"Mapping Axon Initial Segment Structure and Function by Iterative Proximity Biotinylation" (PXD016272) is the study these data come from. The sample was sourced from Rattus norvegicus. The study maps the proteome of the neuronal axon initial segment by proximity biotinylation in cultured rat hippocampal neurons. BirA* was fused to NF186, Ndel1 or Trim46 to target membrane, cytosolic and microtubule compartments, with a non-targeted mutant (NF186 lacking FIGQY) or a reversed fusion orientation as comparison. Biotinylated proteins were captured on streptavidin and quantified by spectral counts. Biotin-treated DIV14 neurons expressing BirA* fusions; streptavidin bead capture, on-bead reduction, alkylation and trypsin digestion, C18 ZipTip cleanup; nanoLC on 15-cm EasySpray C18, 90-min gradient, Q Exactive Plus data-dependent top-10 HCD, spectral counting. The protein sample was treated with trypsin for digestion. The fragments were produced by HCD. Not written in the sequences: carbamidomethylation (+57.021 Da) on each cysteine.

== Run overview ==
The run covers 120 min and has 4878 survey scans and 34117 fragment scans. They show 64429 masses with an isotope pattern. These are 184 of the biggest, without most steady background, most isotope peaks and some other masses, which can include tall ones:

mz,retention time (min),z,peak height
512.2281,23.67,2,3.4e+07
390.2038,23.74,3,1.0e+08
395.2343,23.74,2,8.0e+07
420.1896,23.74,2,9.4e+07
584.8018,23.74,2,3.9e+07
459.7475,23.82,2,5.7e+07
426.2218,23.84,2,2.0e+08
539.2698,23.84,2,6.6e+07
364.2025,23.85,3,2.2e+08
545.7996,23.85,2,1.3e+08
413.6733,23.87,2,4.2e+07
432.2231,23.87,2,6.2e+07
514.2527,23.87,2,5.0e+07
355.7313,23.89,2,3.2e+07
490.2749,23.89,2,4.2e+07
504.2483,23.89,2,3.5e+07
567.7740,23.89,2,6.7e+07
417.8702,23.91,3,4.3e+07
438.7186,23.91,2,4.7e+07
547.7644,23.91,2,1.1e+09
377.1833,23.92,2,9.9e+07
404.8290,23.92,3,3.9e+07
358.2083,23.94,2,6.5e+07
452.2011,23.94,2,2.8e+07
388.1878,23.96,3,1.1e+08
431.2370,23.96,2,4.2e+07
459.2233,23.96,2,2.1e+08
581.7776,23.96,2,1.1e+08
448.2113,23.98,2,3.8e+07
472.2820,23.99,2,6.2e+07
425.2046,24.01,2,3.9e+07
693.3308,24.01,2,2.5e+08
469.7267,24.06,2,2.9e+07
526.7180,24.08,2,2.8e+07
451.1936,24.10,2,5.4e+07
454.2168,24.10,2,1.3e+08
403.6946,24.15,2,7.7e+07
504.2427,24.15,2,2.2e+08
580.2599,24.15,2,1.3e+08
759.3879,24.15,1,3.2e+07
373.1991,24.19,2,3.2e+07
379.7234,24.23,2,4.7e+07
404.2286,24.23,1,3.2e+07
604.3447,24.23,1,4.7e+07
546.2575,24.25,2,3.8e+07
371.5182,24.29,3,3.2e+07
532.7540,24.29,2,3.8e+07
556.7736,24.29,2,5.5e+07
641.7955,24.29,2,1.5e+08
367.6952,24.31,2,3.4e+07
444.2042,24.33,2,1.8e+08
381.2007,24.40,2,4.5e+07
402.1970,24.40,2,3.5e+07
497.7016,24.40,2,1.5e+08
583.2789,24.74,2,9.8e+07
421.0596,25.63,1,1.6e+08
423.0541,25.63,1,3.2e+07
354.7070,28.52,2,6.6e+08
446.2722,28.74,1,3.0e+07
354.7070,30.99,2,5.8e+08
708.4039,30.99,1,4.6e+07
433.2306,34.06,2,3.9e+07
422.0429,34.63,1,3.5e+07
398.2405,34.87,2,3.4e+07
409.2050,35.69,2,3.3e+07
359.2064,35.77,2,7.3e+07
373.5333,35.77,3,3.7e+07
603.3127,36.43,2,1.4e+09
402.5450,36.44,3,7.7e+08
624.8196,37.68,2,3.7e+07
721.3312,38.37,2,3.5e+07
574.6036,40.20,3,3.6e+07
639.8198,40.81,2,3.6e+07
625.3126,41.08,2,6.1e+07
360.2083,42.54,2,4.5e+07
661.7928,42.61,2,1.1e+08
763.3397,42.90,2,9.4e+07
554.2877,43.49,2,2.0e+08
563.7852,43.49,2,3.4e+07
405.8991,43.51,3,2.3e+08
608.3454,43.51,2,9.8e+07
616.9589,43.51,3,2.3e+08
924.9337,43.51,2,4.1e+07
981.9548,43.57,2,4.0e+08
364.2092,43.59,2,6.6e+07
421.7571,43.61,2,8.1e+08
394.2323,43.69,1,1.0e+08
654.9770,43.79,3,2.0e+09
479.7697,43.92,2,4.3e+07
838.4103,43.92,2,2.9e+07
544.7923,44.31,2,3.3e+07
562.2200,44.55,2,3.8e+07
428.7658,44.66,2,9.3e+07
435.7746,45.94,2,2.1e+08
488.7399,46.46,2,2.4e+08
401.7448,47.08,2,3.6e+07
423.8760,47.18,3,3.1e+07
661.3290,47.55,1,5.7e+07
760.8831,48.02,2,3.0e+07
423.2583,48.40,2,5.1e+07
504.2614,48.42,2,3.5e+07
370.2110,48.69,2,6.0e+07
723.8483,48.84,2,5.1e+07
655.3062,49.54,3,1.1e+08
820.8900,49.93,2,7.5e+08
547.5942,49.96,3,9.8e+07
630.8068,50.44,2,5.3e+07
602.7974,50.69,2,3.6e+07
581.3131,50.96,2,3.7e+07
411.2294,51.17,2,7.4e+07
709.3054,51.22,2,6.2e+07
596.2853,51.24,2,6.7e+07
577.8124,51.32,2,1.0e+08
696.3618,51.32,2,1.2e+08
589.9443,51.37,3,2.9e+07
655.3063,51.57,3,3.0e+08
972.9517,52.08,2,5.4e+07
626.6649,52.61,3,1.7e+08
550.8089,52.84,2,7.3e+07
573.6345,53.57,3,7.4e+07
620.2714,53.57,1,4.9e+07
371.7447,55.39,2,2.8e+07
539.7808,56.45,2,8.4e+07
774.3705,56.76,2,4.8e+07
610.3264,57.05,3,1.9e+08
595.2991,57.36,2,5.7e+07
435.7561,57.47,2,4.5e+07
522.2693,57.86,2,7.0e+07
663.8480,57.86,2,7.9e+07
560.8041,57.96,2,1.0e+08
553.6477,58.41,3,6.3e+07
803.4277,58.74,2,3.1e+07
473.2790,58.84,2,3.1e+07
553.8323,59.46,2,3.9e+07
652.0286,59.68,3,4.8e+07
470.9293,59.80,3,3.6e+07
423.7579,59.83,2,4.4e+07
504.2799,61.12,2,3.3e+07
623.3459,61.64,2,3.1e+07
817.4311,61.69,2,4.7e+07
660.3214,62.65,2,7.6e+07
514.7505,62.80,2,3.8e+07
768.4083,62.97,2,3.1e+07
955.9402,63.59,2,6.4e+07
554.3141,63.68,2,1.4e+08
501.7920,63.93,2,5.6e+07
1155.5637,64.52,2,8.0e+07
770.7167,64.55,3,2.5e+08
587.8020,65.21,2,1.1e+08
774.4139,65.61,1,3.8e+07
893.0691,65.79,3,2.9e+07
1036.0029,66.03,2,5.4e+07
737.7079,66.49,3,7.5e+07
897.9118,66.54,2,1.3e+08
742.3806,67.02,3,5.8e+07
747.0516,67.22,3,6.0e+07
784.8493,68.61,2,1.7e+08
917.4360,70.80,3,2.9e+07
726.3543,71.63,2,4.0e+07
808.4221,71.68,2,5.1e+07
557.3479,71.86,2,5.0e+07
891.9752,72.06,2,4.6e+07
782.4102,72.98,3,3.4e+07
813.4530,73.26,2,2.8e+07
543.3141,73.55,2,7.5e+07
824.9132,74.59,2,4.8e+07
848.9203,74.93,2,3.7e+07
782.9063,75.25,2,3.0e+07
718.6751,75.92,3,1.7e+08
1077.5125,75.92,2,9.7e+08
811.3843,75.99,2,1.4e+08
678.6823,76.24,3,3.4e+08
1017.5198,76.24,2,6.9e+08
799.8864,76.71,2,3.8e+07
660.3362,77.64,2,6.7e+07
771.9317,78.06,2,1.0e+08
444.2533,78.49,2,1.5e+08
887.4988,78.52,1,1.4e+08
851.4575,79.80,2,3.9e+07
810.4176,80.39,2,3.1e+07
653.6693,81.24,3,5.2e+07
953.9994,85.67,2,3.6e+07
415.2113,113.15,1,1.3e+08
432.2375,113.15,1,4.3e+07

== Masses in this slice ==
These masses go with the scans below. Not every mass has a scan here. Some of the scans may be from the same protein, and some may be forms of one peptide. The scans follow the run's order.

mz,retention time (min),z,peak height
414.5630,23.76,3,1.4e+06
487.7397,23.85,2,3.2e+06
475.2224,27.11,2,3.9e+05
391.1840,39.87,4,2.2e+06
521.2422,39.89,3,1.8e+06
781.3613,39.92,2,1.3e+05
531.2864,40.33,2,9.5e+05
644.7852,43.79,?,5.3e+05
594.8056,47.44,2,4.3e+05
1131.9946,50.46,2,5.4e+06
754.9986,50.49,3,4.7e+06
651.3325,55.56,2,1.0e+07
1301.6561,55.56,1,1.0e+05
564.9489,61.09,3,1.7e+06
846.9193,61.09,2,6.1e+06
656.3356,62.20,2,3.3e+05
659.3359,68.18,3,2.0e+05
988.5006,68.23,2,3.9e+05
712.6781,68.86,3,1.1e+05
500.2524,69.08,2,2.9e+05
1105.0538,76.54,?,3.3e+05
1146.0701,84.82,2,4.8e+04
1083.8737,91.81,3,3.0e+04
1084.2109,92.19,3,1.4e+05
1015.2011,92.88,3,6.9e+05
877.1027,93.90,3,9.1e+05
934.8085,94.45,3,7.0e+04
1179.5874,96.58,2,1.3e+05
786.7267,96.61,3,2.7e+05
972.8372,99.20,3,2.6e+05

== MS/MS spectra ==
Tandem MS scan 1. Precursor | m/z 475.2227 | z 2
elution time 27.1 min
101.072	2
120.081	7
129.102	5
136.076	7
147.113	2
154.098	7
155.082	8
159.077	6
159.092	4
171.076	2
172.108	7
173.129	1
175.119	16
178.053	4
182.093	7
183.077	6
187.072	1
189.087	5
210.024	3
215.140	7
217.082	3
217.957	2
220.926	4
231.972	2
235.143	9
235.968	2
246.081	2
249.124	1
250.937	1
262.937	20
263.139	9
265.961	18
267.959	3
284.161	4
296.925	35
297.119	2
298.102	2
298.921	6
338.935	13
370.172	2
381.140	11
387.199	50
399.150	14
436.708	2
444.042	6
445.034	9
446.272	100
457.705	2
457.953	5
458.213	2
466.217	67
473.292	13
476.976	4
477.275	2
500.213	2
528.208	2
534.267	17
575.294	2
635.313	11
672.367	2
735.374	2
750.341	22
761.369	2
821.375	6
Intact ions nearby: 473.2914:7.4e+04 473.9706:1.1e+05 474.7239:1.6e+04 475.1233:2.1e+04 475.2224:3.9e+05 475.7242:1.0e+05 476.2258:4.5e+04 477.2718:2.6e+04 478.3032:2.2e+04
Putative peptide: QADTFPDR (almost certain, 99%)
From: Methylcrotonoyl-CoA carboxylase beta chain, mitochondrial (Mccc2, Q5XIT9)
Assignments: 101.07 (a1) | 120.08 (F immonium) | 172.11 (a2) | 175.12 (y1) | 182.09 (b2-H2O) | 183.08 (b2-NH3) | 297.12 (b3-H2O) | 298.10 (b3-NH3) | 370.17 (y3-NH3) | 387.20 (y3) | 399.15 (b4-NH3) | 466.22 (prec-H2O^2) | 534.27 (y4) | 635.31 (y5) | 750.34 (y6) | 821.38 (y7)

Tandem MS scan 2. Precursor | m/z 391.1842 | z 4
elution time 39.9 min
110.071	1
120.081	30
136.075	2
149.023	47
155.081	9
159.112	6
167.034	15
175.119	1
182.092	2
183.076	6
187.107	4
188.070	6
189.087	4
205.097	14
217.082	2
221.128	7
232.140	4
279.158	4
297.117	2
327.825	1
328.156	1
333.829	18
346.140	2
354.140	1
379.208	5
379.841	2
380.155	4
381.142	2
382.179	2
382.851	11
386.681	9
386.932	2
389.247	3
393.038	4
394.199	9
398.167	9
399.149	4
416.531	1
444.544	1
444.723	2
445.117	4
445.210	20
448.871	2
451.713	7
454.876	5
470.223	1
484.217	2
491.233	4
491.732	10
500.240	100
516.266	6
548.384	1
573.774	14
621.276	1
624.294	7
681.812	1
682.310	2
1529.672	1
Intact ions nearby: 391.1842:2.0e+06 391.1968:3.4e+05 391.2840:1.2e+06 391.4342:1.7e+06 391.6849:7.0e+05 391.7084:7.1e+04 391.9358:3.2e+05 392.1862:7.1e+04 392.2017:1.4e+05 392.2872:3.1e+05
Putative peptide: QADTFPDRDHFGR (almost certain, 99%)
From: Methylcrotonoyl-CoA carboxylase beta chain, mitochondrial (Mccc2, Q5XIT9)
Assignments: 110.07 (H immonium) | 120.08 (F immonium) | 175.12 (y1) | 182.09 (b2-H2O) | 183.08 (b2-NH3) | 189.09 (int DT-CO) | 205.10 (int FG) | 217.08 (int DT) | 232.14 (y2) | 297.12 (b3-H2O) | 333.83 (y8^3) | 379.21 (y3) | 382.85 (y9^3) | 386.68 (prec-H2O^4) | 386.93 (prec-H2O^4+i) | 394.20 (y6^2) | 398.17 (b4-H2O) | 399.15 (b4-NH3) | 416.53 (y10^3) | 451.71 (y7^2) | 454.88 (y11^3) | 491.23 (y8-H2O^2) | 500.24 (y8^2) | 516.27 (y4) | 573.77 (y9^2) | 621.28 (int PDRDH) | 624.29 (y10^2) | 681.81 (y11^2) | 682.31 (y11^2+i)

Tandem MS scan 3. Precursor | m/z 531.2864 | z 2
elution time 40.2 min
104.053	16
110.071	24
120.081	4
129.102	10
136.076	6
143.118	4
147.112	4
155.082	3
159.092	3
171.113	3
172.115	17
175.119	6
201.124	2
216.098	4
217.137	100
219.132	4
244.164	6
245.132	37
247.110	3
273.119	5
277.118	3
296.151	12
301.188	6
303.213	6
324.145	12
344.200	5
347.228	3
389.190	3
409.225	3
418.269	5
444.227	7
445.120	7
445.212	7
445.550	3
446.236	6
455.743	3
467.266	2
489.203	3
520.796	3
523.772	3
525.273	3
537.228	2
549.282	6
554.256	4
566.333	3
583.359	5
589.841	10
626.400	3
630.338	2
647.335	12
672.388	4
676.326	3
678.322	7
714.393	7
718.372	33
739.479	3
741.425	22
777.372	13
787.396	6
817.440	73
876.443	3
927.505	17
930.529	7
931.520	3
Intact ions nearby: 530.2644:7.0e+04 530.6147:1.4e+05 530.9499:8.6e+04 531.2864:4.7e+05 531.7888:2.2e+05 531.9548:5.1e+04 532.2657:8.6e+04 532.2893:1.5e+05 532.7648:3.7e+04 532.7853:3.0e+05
Putative peptide: MIVANDATVK (almost certain, 99%)
From: Methylcrotonoyl-CoA carboxylase beta chain, mitochondrial (Mccc2, Q5XIT9)
Assignments: 104.05 (M immonium) | 129.10 (y1-H2O) | 143.12 (int VA-CO) | 147.11 (y1) | 171.11 (int VA) | 201.12 (int TV) | 217.14 (a2) | 245.13 (b2) | 344.20 (b3) | 347.23 (y3) | 409.23 (y8^2) | 418.27 (y4) | 647.34 (y6) | 718.37 (y7) | 817.44 (y8) | 930.53 (y9)

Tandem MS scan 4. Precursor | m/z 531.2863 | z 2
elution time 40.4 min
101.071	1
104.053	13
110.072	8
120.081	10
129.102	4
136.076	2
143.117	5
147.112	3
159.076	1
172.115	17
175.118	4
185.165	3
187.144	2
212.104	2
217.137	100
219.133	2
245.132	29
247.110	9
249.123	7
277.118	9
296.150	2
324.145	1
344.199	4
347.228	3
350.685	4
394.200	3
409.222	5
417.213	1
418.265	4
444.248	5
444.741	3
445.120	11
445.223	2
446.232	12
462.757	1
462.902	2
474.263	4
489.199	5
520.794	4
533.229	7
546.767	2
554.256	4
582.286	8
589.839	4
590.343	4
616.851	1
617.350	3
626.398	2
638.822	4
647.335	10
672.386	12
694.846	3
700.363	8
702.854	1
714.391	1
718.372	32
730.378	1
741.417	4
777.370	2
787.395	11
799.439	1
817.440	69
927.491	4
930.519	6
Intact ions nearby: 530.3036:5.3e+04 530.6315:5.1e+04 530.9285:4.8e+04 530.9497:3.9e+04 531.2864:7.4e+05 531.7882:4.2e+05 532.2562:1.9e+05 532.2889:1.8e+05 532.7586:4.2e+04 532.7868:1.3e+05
The same precursor as scan 3 and at about the same time. Recurring here: scan 3's y1, y3, y4, y6, y7, y8, y8^2 and y9.
Putative peptide: MIVANDATVK (almost certain, 99%)
From: Methylcrotonoyl-CoA carboxylase beta chain, mitochondrial (Mccc2, Q5XIT9)
Assignments: 104.05 (M immonium) | 129.10 (y1-H2O) | 147.11 (y1) | 217.14 (a2) | 245.13 (b2) | 344.20 (b3) | 347.23 (y3) | 350.69 (y7-H2O^2) | 409.22 (y8^2) | 418.27 (y4) | 647.34 (y6) | 700.36 (y7-H2O) | 718.37 (y7) | 817.44 (y8) | 930.52 (y9)

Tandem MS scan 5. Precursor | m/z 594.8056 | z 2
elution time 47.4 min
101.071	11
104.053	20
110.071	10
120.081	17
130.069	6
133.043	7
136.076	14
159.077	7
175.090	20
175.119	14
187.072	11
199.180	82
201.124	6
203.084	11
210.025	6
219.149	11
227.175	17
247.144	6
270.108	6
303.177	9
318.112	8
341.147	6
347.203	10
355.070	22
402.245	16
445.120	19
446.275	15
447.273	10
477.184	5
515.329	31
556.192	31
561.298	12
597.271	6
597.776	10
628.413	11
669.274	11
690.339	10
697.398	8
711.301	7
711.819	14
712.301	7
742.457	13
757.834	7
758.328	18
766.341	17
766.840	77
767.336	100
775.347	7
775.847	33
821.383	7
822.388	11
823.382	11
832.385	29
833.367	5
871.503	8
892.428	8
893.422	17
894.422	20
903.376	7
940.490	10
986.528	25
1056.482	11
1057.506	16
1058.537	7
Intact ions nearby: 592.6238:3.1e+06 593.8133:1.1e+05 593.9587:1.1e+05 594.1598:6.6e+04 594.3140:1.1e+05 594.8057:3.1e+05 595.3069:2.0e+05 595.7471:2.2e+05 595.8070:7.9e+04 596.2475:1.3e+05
Putative peptide: MADENIIVQR (almost certain, 99%)
From: Methylcrotonoyl-CoA carboxylase beta chain, mitochondrial (Mccc2, Q5XIT9)
Assignments: 101.07 (Q immonium) | 104.05 (M immonium) | 175.09 (a2) | 175.12 (y1) | 203.08 (b2) | 303.18 (y2) | 318.11 (b3) | 402.25 (y3) | 515.33 (y4) | 628.41 (y5) | 742.46 (y6) | 871.50 (y7) | 986.53 (y8)

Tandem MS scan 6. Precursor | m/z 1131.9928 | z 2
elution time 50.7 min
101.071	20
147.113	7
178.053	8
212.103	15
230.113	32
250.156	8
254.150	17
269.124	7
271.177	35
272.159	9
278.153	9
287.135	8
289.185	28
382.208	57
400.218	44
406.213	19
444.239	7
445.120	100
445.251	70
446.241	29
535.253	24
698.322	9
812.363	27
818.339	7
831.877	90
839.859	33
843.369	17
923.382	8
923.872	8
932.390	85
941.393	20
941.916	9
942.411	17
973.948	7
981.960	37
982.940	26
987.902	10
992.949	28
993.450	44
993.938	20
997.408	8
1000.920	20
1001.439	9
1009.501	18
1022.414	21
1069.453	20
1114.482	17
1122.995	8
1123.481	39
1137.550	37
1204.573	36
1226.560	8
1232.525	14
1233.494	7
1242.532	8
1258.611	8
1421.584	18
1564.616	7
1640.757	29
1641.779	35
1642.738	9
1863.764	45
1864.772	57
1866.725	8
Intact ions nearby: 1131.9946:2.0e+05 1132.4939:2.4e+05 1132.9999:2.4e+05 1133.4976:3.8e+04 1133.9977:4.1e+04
Putative peptide: LGTQPDSGSSTYQENYEQMK (almost certain, 99%)
From: Methylcrotonoyl-CoA carboxylase beta chain, mitochondrial (Mccc2, Q5XIT9)
Assignments: 101.07 (Q immonium) | 147.11 (y1) | 254.15 (b3-H2O) | 269.12 (int GTQ-H2O) | 272.16 (b3) | 278.15 (y2) | 287.14 (int GTQ) | 382.21 (b4-H2O) | 400.22 (b4) | 406.21 (y3) | 535.25 (y4) | 698.32 (y5) | 812.36 (y6) | 843.37 (b9) | 923.38 (y7-H2O) | 923.87 (y16-NH3^2) | 932.39 (y16^2) | 941.39 (y7) | 987.90 (y17-NH3^2) | 1069.45 (y8) | 1123.00 (prec-H2O^2) | 1123.48 (prec-NH3^2) | 1232.53 (y9) | 1863.76 (y16) | 1864.77 (y16+i)

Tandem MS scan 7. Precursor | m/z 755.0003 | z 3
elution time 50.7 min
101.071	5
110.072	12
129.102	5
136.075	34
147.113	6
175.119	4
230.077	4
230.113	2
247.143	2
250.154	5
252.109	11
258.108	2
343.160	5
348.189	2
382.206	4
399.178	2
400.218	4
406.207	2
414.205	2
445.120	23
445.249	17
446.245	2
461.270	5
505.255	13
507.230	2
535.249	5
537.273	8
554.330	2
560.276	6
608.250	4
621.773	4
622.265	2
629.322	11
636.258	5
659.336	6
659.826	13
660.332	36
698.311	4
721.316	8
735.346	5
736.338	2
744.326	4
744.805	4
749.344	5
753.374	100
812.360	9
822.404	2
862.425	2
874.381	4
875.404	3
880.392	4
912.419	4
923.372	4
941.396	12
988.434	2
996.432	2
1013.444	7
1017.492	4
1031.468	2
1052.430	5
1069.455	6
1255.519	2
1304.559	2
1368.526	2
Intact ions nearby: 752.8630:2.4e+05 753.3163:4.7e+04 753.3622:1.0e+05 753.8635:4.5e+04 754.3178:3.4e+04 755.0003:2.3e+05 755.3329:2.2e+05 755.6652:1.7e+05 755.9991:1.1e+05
The same neutral mass as scan 6, in a different charge state and at about the same time. Shared peaks include scan 6's b4, y1, y3, y4, y5, y6, y7 and y8.
Putative peptide: LGTQPDSGSSTYQENYEQMK (almost certain, 99%)
From: Methylcrotonoyl-CoA carboxylase beta chain, mitochondrial (Mccc2, Q5XIT9)
Assignments: 101.07 (Q immonium) | 129.10 (y1-H2O) | 136.08 (Y immonium) | 147.11 (y1) | 382.21 (b4-H2O) | 400.22 (b4) | 406.21 (y3) | 535.25 (y4) | 608.25 (y9-NH3^2) | 698.31 (y5) | 812.36 (y6) | 912.42 (b10-H2O) | 923.37 (y16-H2O^2) | 941.40 (y7) | 996.43 (y17^2) | 1013.44 (b11-H2O) | 1031.47 (b11) | 1052.43 (y8-NH3) | 1069.46 (y8) | 1304.56 (b13-H2O)

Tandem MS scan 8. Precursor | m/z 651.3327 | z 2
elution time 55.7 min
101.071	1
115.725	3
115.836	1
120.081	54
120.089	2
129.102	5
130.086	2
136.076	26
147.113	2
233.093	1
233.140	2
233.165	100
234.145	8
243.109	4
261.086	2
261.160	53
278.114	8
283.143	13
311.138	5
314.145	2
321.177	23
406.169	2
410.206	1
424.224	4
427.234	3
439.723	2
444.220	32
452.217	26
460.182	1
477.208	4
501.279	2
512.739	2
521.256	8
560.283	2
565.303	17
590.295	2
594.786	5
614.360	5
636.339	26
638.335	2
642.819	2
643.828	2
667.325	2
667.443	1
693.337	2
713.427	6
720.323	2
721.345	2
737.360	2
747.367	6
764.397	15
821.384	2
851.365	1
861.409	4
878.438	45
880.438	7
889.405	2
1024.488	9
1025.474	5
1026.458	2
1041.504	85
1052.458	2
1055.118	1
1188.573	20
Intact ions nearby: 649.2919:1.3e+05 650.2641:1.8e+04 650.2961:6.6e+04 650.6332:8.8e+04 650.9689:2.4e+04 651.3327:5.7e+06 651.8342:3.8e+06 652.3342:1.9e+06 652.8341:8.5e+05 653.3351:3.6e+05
Putative peptide: IFYNQAIMSSK (almost certain, 99%)
From: Methylcrotonoyl-CoA carboxylase beta chain, mitochondrial (Mccc2, Q5XIT9)
Assignments: 101.07 (Q immonium) | 120.08 (F immonium) | 129.10 (y1-H2O) | 130.09 (y1-NH3) | 136.08 (Y immonium) | 147.11 (y1) | 233.17 (a2) | 234.15 (y2) | 243.11 (int NQ) | 261.16 (b2) | 278.11 (int YN) | 283.14 (int FY-CO) | 311.14 (int FY) | 314.15 (int NQA) | 321.18 (y3) | 406.17 (int YNQ) | 424.22 (b3) | 439.72 (y8^2) | 452.22 (y4) | 477.21 (int YNQA) | 512.74 (y9-NH3^2) | 521.26 (y9^2) | 565.30 (y5) | 594.79 (y10^2) | 636.34 (y6) | 642.82 (prec-NH3^2) | 737.36 (b6) | 747.37 (y7-NH3) | 764.40 (y7) | 861.41 (y8-NH3) | 878.44 (y8) | 1041.50 (y9) | 1188.57 (y10)

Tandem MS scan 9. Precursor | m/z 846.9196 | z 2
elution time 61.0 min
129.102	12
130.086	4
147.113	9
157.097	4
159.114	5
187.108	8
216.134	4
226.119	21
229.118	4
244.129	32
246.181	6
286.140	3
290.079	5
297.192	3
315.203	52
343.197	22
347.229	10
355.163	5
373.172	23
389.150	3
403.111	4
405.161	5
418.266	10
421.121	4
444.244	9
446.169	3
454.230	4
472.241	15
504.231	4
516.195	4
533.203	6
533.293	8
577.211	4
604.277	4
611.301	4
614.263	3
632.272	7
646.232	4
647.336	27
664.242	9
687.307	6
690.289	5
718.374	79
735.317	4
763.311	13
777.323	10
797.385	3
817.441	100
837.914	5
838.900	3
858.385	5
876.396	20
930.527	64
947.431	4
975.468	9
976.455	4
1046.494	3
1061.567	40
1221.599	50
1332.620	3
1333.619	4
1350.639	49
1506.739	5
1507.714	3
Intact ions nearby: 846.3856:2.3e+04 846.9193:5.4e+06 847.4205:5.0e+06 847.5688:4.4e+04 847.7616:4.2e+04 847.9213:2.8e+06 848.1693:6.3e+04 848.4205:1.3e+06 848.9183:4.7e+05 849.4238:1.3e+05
Compared with scan 3, the neutral mass is about 631.27 Da heavier. Shared peaks include scan 3's y1, y3, y4, y6, y7, y8 and y9. Shifted by that mass: scan 3's b2 to 876.40 (b8 here), b3 to 975.47 (b9 here).
Putative peptide: VSGVECMIVANDATVK (almost certain, 99%)
From: Methylcrotonoyl-CoA carboxylase beta chain, mitochondrial (Mccc2, Q5XIT9)
Assignments: 129.10 (y1-H2O) | 130.09 (y1-NH3) | 147.11 (y1) | 157.10 (int GV) | 159.11 (a2) | 187.11 (b2) | 216.13 (a3) | 226.12 (b3-H2O) | 229.12 (int VE) | 244.13 (b3) | 246.18 (y2) | 286.14 (int GVE) | 290.08 (int EC) | 315.20 (a4) | 343.20 (b4) | 347.23 (y3) | 373.17 (int SGVE) | 389.15 (int VEC) | 403.11 (int ECM-H2O) | 405.16 (int CMI) | 418.27 (y4) | 421.12 (int ECM) | 444.24 (a5) | 446.17 (int GVEC) | 454.23 (b5-H2O) | 472.24 (b5) | 504.23 (int CMIV) | 533.29 (y5) | 604.28 (a6) | 611.30 (y11^2) | 614.26 (b6-H2O) | 632.27 (b6) | 647.34 (y6) | 718.37 (y7) | 735.32 (a7) | 763.31 (b7) | 797.39 (y15^2) | 817.44 (y8) | 837.91 (prec-H2O^2) | 858.39 (b8-H2O) | 876.40 (b8) | 930.53 (y9) | 975.47 (b9) | 1046.49 (b10) | 1061.57 (y10) | 1221.60 (y11) | 1332.62 (y12-H2O) | 1333.62 (y12-NH3) | 1350.64 (y12) | 1506.74 (y14)

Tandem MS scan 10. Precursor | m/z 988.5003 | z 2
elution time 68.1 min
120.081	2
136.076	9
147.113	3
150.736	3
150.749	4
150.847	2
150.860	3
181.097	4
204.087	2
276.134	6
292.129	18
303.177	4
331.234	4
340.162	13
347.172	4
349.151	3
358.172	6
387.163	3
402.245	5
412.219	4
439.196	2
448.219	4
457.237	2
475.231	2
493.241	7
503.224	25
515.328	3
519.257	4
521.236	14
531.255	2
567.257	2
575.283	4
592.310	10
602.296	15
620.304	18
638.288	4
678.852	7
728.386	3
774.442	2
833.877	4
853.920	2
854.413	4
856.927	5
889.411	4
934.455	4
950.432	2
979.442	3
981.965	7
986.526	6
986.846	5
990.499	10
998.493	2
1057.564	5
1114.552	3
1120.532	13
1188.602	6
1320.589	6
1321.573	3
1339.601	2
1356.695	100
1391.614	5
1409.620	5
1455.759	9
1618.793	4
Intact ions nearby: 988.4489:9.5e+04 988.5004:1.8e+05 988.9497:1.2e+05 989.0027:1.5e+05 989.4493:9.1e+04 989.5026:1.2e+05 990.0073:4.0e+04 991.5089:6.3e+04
Against scan 5, this peptide measures about 787.39 Da heavier. Shared peaks include that scan's y2, y3, y4 and y8.
Putative peptide: TAGGAYVPAMADENIIVQR (almost certain, 99%)
From: Methylcrotonoyl-CoA carboxylase beta chain, mitochondrial (Mccc2, Q5XIT9)
Assignments: 136.08 (Y immonium) | 292.13 (int GAY) | 303.18 (y2) | 340.16 (b5-H2O) | 349.15 (int GGAY) | 358.17 (b5) | 402.25 (y3) | 493.24 (a6) | 503.22 (b6-H2O) | 515.33 (y4) | 521.24 (b6) | 592.31 (a7) | 602.30 (b7-H2O) | 620.30 (b7) | 678.85 (y12^2) | 728.39 (y13^2) | 986.53 (y8) | 1057.56 (y9) | 1188.60 (y10) | 1356.70 (y12) | 1455.76 (y13)

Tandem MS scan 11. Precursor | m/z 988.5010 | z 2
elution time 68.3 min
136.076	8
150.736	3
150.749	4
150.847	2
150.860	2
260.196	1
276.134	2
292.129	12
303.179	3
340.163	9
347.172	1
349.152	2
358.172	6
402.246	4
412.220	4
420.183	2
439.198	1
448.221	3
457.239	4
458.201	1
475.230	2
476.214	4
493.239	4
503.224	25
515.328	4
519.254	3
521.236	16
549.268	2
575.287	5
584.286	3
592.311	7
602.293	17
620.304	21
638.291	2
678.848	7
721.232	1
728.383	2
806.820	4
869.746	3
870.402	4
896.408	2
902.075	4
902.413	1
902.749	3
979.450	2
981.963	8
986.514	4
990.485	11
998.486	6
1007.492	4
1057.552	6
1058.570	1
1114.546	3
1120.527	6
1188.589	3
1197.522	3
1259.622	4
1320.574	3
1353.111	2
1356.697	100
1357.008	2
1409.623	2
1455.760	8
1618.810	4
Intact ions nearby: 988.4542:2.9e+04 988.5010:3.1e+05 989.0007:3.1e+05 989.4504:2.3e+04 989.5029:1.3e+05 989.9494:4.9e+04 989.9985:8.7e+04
Same precursor as scan 10 and at about the same time. Recurring here: that scan's y4, y8, y9, y10, y12, y12^2, y13 and y13^2.
Putative peptide: TAGGAYVPAMADENIIVQR (almost certain, 99%)
From: Methylcrotonoyl-CoA carboxylase beta chain, mitochondrial (Mccc2, Q5XIT9)
Assignments: 136.08 (Y immonium) | 292.13 (int GAY) | 303.18 (y2) | 340.16 (b5-H2O) | 349.15 (int GGAY) | 358.17 (b5) | 402.25 (y3) | 493.24 (a6) | 503.22 (b6-H2O) | 515.33 (y4) | 521.24 (b6) | 592.31 (a7) | 602.29 (b7-H2O) | 620.30 (b7) | 678.85 (y12^2) | 728.38 (y13^2) | 986.51 (y8) | 990.49 (b11) | 1057.55 (y9) | 1188.59 (y10) | 1259.62 (y11) | 1356.70 (y12) | 1455.76 (y13) | 1618.81 (y14)

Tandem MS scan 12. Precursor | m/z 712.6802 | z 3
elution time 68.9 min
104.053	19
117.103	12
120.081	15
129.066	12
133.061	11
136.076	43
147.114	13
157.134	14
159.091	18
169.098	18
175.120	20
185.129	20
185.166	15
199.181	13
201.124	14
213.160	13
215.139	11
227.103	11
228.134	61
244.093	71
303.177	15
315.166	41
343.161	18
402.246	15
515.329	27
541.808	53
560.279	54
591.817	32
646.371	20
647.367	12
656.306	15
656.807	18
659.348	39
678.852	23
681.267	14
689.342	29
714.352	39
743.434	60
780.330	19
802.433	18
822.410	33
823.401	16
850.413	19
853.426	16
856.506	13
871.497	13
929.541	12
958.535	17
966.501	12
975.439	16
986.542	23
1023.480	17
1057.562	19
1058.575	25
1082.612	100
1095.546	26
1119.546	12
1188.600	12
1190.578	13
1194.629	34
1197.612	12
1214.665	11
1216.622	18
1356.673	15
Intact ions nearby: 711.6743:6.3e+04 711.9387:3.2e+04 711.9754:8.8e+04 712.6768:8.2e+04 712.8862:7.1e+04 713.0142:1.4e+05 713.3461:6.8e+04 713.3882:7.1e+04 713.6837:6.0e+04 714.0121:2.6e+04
Against scan 11, this peptide measures about 160.03 Da heavier. The peaks in common include scan 11's y2, y3, y4, y9, y10, y12 and y12^2. Shifted by that mass: that scan's b6 to 681.27 (b7 here), b7 to 780.33 (b8 here).
Putative peptide: CTAGGAYVPAMADENIIVQR (almost certain, 99%)
From: Methylcrotonoyl-CoA carboxylase beta chain, mitochondrial (Mccc2, Q5XIT9)
Assignments: 104.05 (M immonium) | 136.08 (Y immonium) | 175.12 (y1) | 303.18 (y2) | 402.25 (y3) | 515.33 (y4) | 678.85 (y12^2) | 681.27 (b7) | 780.33 (b8) | 871.50 (y7) | 1057.56 (y9) | 1188.60 (y10) | 1356.67 (y12)

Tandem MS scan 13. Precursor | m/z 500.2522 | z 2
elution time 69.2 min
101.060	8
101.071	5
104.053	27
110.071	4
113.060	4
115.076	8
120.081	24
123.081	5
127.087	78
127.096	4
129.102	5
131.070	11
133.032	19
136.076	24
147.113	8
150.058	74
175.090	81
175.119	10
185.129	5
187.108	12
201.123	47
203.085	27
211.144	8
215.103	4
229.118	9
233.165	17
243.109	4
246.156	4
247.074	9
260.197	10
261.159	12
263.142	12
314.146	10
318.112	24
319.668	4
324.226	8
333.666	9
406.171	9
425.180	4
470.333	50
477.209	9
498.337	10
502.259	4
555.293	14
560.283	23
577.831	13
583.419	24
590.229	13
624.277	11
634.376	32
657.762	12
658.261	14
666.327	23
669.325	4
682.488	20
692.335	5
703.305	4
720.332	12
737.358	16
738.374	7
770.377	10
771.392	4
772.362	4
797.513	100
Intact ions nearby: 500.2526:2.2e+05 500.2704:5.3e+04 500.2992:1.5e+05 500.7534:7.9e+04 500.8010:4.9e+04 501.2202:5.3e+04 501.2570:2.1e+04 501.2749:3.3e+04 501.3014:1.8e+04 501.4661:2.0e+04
Compared with scan 8, this peptide measures about 302.16 Da lighter. Recurring here: scan 8's b2 and b6. Shifted by that mass: scan 8's y4 to 150.06 (y1 here), y5 to 263.14 (y2 here).
Putative peptide: IFYNQAIM (highly likely, 95%)
From: Methylcrotonoyl-CoA carboxylase beta chain, mitochondrial (Mccc2, Q5XIT9)
Assignments: 101.07 (Q immonium) | 104.05 (M immonium) | 120.08 (F immonium) | 136.08 (Y immonium) | 150.06 (y1) | 233.17 (a2) | 261.16 (b2) | 263.14 (y2) | 314.15 (int NQA) | 406.17 (int YNQ) | 425.18 (int FYN) | 477.21 (int YNQA) | 666.33 (b5) | 720.33 (b6-NH3) | 737.36 (b6)

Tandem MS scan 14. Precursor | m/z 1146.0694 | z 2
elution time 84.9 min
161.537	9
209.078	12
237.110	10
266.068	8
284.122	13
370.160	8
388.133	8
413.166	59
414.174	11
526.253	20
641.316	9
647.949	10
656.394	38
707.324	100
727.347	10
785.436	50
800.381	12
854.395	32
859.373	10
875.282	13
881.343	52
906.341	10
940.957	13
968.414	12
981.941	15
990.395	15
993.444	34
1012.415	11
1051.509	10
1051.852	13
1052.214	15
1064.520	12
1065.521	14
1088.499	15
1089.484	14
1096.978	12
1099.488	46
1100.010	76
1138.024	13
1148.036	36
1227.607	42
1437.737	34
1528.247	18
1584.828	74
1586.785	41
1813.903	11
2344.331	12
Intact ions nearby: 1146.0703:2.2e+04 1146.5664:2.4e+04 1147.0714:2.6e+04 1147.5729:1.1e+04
Putative peptide: KLDVTVEPSEEPLFPADELY (highly likely, 90%)
From: Methylcrotonoyl-CoA carboxylase beta chain, mitochondrial (Mccc2, Q5XIT9)
Assignments: 284.12 (int PAD) | 413.17 (int PADE) | 526.25 (int PADEL) | 656.39 (b6) | 707.32 (y6) | 785.44 (b7) | 854.40 (y7) | 1064.52 (y9) | 1065.52 (y9+i) | 1227.61 (b11) | 1437.74 (b13) | 1584.83 (b14)

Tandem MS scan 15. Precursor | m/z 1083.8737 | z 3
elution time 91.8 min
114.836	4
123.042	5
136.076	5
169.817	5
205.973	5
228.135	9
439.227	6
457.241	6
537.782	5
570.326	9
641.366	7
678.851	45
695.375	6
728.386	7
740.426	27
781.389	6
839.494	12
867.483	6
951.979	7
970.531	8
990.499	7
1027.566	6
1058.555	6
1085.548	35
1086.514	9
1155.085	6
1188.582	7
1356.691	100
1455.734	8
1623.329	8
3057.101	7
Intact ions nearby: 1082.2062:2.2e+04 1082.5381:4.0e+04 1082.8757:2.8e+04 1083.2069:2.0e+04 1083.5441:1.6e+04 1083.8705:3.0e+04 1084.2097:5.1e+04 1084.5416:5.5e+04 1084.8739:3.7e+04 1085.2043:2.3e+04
Relative to scan 12, this peptide measures about 1113.58 Da heavier. The peaks in common include scan 12's y10, y12 and y12^2.
Putative peptide: NITQIAVVMGSCTAGGAYVPAMADENIIVQR (highly likely, 90%)
From: Methylcrotonoyl-CoA carboxylase beta chain, mitochondrial (Mccc2, Q5XIT9)
Assignments: 136.08 (Y immonium) | 228.14 (b2) | 439.23 (b4-H2O) | 457.24 (b4) | 570.33 (b5) | 641.37 (b6) | 678.85 (y12^2) | 728.39 (y13^2) | 740.43 (b7) | 839.49 (b8) | 970.53 (b9) | 1027.57 (b10) | 1188.58 (y10) | 1356.69 (y12) | 1455.73 (y13)

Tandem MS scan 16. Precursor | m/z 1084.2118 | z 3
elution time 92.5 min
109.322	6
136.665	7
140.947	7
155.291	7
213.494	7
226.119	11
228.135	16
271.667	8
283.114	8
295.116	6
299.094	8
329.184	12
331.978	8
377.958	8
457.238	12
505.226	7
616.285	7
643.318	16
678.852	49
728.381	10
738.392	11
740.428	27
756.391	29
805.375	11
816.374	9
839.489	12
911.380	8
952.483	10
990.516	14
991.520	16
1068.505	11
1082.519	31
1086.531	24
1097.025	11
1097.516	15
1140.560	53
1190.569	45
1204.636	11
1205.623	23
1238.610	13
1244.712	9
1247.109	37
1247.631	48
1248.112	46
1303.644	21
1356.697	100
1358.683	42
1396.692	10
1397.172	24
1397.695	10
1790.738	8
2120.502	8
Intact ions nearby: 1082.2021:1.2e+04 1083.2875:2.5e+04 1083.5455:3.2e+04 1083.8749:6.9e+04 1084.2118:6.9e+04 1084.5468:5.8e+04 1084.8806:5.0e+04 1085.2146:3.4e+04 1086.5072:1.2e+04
Putative peptide: NITQIAVVMGSCTAGGAYVPAMADENIIVQR isolated at M+1 (highly likely, 90%)
From: Methylcrotonoyl-CoA carboxylase beta chain, mitochondrial (Mccc2, Q5XIT9)
Assignments: 228.14 (b2) | 329.18 (b3) | 457.24 (b4) | 678.85 (y12^2) | 728.38 (y13^2) | 740.43 (b7) | 839.49 (b8) | 1068.51 (y20^2) | 1140.56 (y22^2) | 1356.70 (y12) | 1397.17 (y27^2)

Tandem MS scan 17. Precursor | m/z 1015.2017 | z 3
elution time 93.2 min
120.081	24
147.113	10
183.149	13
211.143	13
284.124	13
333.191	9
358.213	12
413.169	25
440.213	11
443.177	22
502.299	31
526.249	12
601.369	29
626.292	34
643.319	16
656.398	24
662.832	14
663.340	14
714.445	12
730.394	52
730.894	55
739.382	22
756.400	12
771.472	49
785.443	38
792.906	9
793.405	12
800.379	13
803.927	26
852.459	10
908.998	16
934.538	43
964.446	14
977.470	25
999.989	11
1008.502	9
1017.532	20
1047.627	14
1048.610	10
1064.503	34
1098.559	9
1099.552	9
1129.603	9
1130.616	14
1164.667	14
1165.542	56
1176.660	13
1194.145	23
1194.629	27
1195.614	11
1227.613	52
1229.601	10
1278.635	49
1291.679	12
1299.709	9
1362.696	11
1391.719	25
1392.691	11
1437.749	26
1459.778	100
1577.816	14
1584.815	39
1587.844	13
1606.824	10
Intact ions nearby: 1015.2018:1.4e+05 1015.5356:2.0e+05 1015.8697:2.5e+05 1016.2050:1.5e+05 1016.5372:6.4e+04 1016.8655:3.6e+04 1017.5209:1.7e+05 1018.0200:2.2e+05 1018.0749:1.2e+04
Relative to scan 14, this peptide measures about 752.46 Da heavier. Recurring here: scan 14's b6, b7, b11, b13 and b14. Shifted by that mass: that scan's y6 to 1459.78 (y14 here), y7 to 1606.82 (y15 here).
Putative peptide: KLDVTVEPSEEPLFPADELYGIVGANLK (almost certain, 99%)
From: Methylcrotonoyl-CoA carboxylase beta chain, mitochondrial (Mccc2, Q5XIT9)
Assignments: 120.08 (F immonium) | 147.11 (y1) | 183.15 (int PL-CO) | 211.14 (int PL) | 284.12 (int PAD) | 358.21 (int PLF) | 413.17 (int PADE) | 443.18 (int EPSE) | 502.30 (y5) | 526.25 (int PADEL) | 601.37 (y6) | 656.40 (b6) | 662.83 (b12^2) | 714.45 (y7) | 730.39 (y14^2) | 730.89 (y14^2+i) | 771.47 (y8) | 785.44 (b7) | 792.91 (b14^2) | 793.41 (b14^2+i) | 803.93 (y15^2) | 909.00 (y17^2) | 934.54 (y9) | 1047.63 (y10) | 1098.56 (b10) | 1176.66 (y11) | 1227.61 (b11) | 1291.68 (y12) | 1392.69 (b26^2) | 1437.75 (b13) | 1459.78 (y14) | 1584.82 (b14) | 1606.82 (y15)

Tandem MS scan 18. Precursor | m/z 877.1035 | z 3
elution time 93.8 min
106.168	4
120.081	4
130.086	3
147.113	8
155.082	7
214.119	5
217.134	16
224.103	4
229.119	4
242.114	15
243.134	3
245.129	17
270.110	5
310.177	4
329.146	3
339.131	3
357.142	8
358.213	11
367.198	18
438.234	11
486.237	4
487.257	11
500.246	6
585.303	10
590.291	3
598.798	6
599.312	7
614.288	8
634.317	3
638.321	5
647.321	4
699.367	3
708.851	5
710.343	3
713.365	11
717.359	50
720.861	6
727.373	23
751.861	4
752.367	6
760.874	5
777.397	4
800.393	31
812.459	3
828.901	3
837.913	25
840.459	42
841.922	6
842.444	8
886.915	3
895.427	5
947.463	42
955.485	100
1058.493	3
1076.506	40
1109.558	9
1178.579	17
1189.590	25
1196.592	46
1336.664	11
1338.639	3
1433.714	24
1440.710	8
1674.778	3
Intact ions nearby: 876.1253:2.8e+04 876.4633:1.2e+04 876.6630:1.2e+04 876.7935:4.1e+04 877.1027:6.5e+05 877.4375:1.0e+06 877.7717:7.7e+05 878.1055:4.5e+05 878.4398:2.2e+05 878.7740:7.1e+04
Putative peptide: DRIDNLIDPGSPFLEFSQFAGYK (almost certain, 99%)
From: Methylcrotonoyl-CoA carboxylase beta chain, mitochondrial (Mccc2, Q5XIT9)
Assignments: 120.08 (F immonium) | 130.09 (y1-NH3) | 147.11 (y1) | 155.08 (int PG) | 217.13 (int PF-CO) | 229.12 (int ID) | 242.11 (b4-NH3^2) | 243.13 (int LE) | 245.13 (int PF) | 270.11 (int DPG) | 310.18 (y2) | 357.14 (int DPGS) | 358.21 (int PFL) | 367.20 (y3) | 438.23 (y4) | 486.24 (int PGSPF) | 487.26 (int PFLE) | 500.25 (b4) | 585.30 (y5) | 590.29 (b11-NH3^2) | 598.80 (b11^2) | 614.29 (b5) | 638.32 (b12-H2O^2) | 647.32 (b12^2) | 708.85 (y12-NH3^2) | 710.34 (b6-NH3) | 713.37 (y6) | 717.36 (y12^2) | 720.86 (b13^2) | 727.37 (b6) | 752.37 (y13-NH3^2) | 760.87 (y13^2) | 777.40 (b14^2) | 800.39 (y7) | 812.46 (a7) | 828.90 (y15-H2O^2) | 837.91 (y15^2) | 840.46 (b7) | 841.92 (b15^2) | 886.92 (y16-NH3^2) | 895.43 (y16^2) | 947.46 (y8) | 955.49 (b8) | 1058.49 (y9-H2O) | 1076.51 (y9) | 1109.56 (b10) | 1178.58 (b11-H2O) | 1189.59 (y10) | 1196.59 (b11) | 1336.66 (y11) | 1433.71 (y12) | 1440.71 (b13)

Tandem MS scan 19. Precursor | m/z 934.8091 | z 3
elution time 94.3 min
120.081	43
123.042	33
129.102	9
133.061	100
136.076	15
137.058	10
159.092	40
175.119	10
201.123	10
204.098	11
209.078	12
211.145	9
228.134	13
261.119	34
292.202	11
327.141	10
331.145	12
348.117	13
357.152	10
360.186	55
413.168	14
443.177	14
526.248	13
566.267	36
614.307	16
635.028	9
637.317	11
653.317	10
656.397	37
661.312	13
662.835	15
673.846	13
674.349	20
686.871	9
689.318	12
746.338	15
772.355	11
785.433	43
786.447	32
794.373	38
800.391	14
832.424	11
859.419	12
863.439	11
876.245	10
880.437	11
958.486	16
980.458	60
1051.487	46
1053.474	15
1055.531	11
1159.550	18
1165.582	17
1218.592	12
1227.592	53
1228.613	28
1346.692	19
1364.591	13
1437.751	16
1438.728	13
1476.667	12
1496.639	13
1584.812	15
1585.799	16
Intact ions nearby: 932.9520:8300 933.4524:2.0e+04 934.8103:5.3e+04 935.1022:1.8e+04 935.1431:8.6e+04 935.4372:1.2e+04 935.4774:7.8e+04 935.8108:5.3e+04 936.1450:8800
Compared with scan 17, the neutral mass is about 241.18 Da lighter. Recurring here: scan 17's b6, b7, b12^2, b13 and b14. Shifted by that mass: scan 17's y5 to 261.12 (y3 here), y6 to 360.19 (y4 here), y14 to 1218.59 (y12 here).
Putative peptide: KLDVTVEPSEEPLFPADELYGIVGAN (highly likely, 90%)
From: Methylcrotonoyl-CoA carboxylase beta chain, mitochondrial (Mccc2, Q5XIT9)
Assignments: 120.08 (F immonium) | 133.06 (y1) | 136.08 (Y immonium) | 204.10 (y2) | 228.13 (int VGA) | 261.12 (y3) | 360.19 (y4) | 413.17 (int PADE) | 443.18 (int EPSE) | 526.25 (int PADEL) | 614.31 (b11^2) | 653.32 (int PSEEPL) | 656.40 (b6) | 662.84 (b12^2) | 689.32 (int PADELY) | 785.43 (b7) | 832.42 (b15-H2O^2) | 1055.53 (b19^2) | 1165.58 (b21^2) | 1218.59 (y12) | 1437.75 (b13) | 1584.81 (b14)

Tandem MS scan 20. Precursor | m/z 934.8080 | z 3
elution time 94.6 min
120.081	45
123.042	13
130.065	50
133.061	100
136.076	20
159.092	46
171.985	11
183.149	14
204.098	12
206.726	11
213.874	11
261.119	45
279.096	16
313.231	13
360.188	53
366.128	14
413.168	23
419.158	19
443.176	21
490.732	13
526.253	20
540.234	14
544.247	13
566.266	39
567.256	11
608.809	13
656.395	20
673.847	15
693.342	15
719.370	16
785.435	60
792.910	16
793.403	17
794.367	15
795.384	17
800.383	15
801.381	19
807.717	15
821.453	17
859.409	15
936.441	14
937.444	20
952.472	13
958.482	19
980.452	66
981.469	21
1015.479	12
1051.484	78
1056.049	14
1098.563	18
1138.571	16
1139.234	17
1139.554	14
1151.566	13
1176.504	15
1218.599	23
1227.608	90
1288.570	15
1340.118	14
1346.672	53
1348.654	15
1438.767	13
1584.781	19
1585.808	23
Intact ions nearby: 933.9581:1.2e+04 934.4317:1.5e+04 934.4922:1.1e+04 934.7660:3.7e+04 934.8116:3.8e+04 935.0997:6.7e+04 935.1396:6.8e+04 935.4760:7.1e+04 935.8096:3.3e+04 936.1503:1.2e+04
The same precursor as scan 19 and at about the same time. The peaks in common include scan 19's b6, b7, y1, y2, y3, y4 and y12.
Putative peptide: KLDVTVEPSEEPLFPADELYGIVGAN (highly likely, 90%)
From: Methylcrotonoyl-CoA carboxylase beta chain, mitochondrial (Mccc2, Q5XIT9)
Assignments: 120.08 (F immonium) | 133.06 (y1) | 136.08 (Y immonium) | 204.10 (y2) | 261.12 (y3) | 360.19 (y4) | 413.17 (int PADE) | 443.18 (int EPSE) | 526.25 (int PADEL) | 656.40 (b6) | 719.37 (b13^2) | 785.44 (b7) | 792.91 (b14^2) | 1098.56 (b10) | 1218.60 (y12) | 1227.61 (b11) | 1348.65 (y13-NH3)

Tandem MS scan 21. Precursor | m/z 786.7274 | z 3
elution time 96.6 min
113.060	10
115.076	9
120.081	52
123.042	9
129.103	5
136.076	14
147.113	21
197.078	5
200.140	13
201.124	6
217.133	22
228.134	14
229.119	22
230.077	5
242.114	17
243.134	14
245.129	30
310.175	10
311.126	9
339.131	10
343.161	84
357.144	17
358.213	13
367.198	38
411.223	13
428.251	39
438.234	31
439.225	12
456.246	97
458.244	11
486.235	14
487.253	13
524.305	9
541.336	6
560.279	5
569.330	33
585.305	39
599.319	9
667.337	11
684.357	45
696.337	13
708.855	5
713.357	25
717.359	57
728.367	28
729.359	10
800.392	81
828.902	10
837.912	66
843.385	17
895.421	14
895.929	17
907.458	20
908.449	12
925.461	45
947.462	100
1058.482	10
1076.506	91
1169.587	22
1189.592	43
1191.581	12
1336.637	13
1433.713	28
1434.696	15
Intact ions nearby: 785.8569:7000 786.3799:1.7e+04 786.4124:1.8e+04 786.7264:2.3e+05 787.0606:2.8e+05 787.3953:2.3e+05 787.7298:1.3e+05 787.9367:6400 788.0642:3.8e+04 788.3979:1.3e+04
Against scan 18, this peptide measures about 271.13 Da lighter. Recurring here: that scan's y7, y8, y9, y10, y12, y12^2, y15^2 and y16^2. Moved by the same mass: scan 18's b4 to 229.12 (b2 here), b5 to 343.16 (b3 here), b6 to 456.25 (b4 here), b7 to 569.33 (b5 here), b8 to 684.36 (b6 here).
Putative peptide: IDNLIDPGSPFLEFSQFAGYK (almost certain, 99%)
From: Methylcrotonoyl-CoA carboxylase beta chain, mitochondrial (Mccc2, Q5XIT9)
Assignments: 120.08 (F immonium) | 129.10 (y1-H2O) | 136.08 (Y immonium) | 147.11 (y1) | 200.14 (int NL-CO) | 201.12 (a2) | 217.13 (int PF-CO) | 228.13 (int NL) | 229.12 (b2) | 230.08 (int DN) | 242.11 (int PGS) | 243.13 (int LE) | 245.13 (int PF) | 310.18 (y2) | 343.16 (b3) | 358.21 (int PFL) | 367.20 (y3) | 428.25 (a4) | 438.23 (y4) | 456.25 (b4) | 486.24 (int PGSPF) | 487.25 (int PFLE) | 541.34 (a5) | 569.33 (b5) | 585.31 (y5) | 599.32 (int PGSPFL) | 667.34 (b6-NH3) | 684.36 (b6) | 696.34 (y6-NH3) | 713.36 (y6) | 717.36 (y12^2) | 800.39 (y7) | 828.90 (y15-H2O^2) | 837.91 (y15^2) | 895.42 (y16^2) | 895.93 (y16^2+i) | 907.46 (b9-H2O) | 925.46 (b9) | 947.46 (y8) | 1076.51 (y9) | 1169.59 (b11) | 1189.59 (y10) | 1433.71 (y12)

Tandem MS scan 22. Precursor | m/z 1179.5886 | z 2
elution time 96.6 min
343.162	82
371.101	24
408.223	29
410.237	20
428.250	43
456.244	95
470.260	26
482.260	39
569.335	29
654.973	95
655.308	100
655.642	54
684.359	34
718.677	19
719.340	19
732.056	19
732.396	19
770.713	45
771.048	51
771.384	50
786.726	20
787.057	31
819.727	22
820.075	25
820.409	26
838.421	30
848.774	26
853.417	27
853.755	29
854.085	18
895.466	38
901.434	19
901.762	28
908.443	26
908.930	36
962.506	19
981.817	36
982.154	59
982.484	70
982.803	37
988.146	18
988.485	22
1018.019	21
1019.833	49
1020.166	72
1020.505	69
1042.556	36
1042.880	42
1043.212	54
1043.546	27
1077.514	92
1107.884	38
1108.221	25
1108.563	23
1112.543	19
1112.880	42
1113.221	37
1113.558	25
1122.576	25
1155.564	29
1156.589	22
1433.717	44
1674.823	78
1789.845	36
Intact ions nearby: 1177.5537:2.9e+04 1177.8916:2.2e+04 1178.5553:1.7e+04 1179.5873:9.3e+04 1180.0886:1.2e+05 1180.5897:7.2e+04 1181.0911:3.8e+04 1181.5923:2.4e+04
The same neutral mass as scan 21, in a different charge state and at about the same time. Recurring here: that scan's b3, b4, b5, b6 and y12.
Putative peptide: IDNLIDPGSPFLEFSQFAGYK (highly likely, 90%)
From: Methylcrotonoyl-CoA carboxylase beta chain, mitochondrial (Mccc2, Q5XIT9)
Assignments: 343.16 (b3) | 428.25 (a4) | 456.24 (b4) | 569.34 (b5) | 684.36 (b6) | 908.44 (b9-NH3) | 1433.72 (y12) | 1674.82 (y15) | 1789.85 (y16)

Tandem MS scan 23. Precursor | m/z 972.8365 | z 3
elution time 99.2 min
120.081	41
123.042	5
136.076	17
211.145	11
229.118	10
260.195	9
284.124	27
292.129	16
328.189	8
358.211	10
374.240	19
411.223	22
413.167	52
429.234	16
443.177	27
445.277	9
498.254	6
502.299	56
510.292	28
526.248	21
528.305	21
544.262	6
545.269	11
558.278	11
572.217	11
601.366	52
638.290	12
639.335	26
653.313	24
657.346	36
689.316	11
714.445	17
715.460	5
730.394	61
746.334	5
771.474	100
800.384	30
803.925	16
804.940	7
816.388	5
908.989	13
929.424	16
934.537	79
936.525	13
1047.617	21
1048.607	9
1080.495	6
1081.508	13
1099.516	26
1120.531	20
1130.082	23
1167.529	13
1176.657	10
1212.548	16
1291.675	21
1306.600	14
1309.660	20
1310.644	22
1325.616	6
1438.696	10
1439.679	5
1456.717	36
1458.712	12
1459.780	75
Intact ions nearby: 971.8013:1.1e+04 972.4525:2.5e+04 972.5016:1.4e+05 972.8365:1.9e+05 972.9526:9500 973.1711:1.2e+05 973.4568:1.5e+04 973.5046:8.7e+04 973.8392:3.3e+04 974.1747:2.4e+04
Putative peptide: LDVTVEPSEEPLFPADELYGIVGANLK isolated at M+1 (almost certain, 99%)
From: Methylcrotonoyl-CoA carboxylase beta chain, mitochondrial (Mccc2, Q5XIT9)
Assignments: 120.08 (F immonium) | 136.08 (Y immonium) | 211.15 (int PL) | 229.12 (b2) | 260.20 (y2) | 284.12 (int PAD) | 328.19 (b3) | 358.21 (int PLF) | 374.24 (y3) | 411.22 (b4-H2O) | 413.17 (int PADE) | 429.23 (b4) | 443.18 (int EPSE) | 445.28 (y4) | 502.30 (y5) | 510.29 (b5-H2O) | 526.25 (int PADEL) | 528.31 (b5) | 601.37 (y6) | 639.34 (b6-H2O) | 653.31 (int PSEEPL) | 657.35 (b6) | 689.32 (int PADELY) | 714.45 (y7) | 730.39 (y14^2) | 771.47 (y8) | 803.93 (y15^2) | 908.99 (y17^2) | 934.54 (y9) | 1047.62 (y10) | 1081.51 (b10-H2O) | 1099.52 (b10) | 1130.08 (y21^2) | 1176.66 (y11) | 1309.66 (b12) | 1456.72 (b13) | 1459.78 (y14)

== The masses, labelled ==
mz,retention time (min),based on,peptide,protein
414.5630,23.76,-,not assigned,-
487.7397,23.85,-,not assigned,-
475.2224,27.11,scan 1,QADTFPDR,Mccc2
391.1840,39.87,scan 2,QADTFPDRDHFGR,Mccc2
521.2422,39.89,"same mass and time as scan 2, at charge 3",QADTFPDRDHFGR,Mccc2
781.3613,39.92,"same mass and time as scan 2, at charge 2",QADTFPDRDHFGR,Mccc2
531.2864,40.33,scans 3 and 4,MIVANDATVK,Mccc2
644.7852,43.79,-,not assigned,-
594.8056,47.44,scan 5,MADENIIVQR,Mccc2
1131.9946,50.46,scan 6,LGTQPDSGSSTYQENYEQMK,Mccc2
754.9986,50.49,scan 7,LGTQPDSGSSTYQENYEQMK,Mccc2
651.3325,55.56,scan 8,IFYNQAIMSSK,Mccc2
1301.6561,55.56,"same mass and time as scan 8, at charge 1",IFYNQAIMSSK,Mccc2
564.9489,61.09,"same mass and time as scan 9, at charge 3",VSGVECMIVANDATVK,Mccc2
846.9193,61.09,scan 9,VSGVECMIVANDATVK,Mccc2
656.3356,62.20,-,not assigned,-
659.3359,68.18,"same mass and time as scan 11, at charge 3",TAGGAYVPAMADENIIVQR,Mccc2
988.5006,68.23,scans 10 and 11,TAGGAYVPAMADENIIVQR,Mccc2
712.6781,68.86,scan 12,CTAGGAYVPAMADENIIVQR,Mccc2
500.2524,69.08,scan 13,IFYNQAIM,Mccc2
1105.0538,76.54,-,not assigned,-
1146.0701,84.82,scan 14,KLDVTVEPSEEPLFPADELY,Mccc2
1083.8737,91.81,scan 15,NITQIAVVMGSCTAGGAYVPAMADENIIVQR,Mccc2
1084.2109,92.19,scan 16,NITQIAVVMGSCTAGGAYVPAMADENIIVQR isolated at M+1,Mccc2
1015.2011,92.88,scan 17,KLDVTVEPSEEPLFPADELYGIVGANLK,Mccc2
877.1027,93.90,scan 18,DRIDNLIDPGSPFLEFSQFAGYK,Mccc2
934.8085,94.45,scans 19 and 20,KLDVTVEPSEEPLFPADELYGIVGAN,Mccc2
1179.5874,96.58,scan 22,IDNLIDPGSPFLEFSQFAGYK,Mccc2
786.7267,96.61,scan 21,IDNLIDPGSPFLEFSQFAGYK,Mccc2
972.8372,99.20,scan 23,LDVTVEPSEEPLFPADELYGIVGANLK isolated at M+1,Mccc2

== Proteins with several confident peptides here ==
- Scans 1, 2, 3, 4, 5, 6, 7, 8, 9, 10, 11, 12, 13, 14, 15, 16, 17, 18, 19, 20, 21, 22 and 23: 17 peptides of Methylcrotonoyl-CoA carboxylase beta chain, mitochondrial (Mccc2, Q5XIT9). These scans cover residues 31-50, 85-107, 126-141, 181-235 and 299-326 of its 563 residues.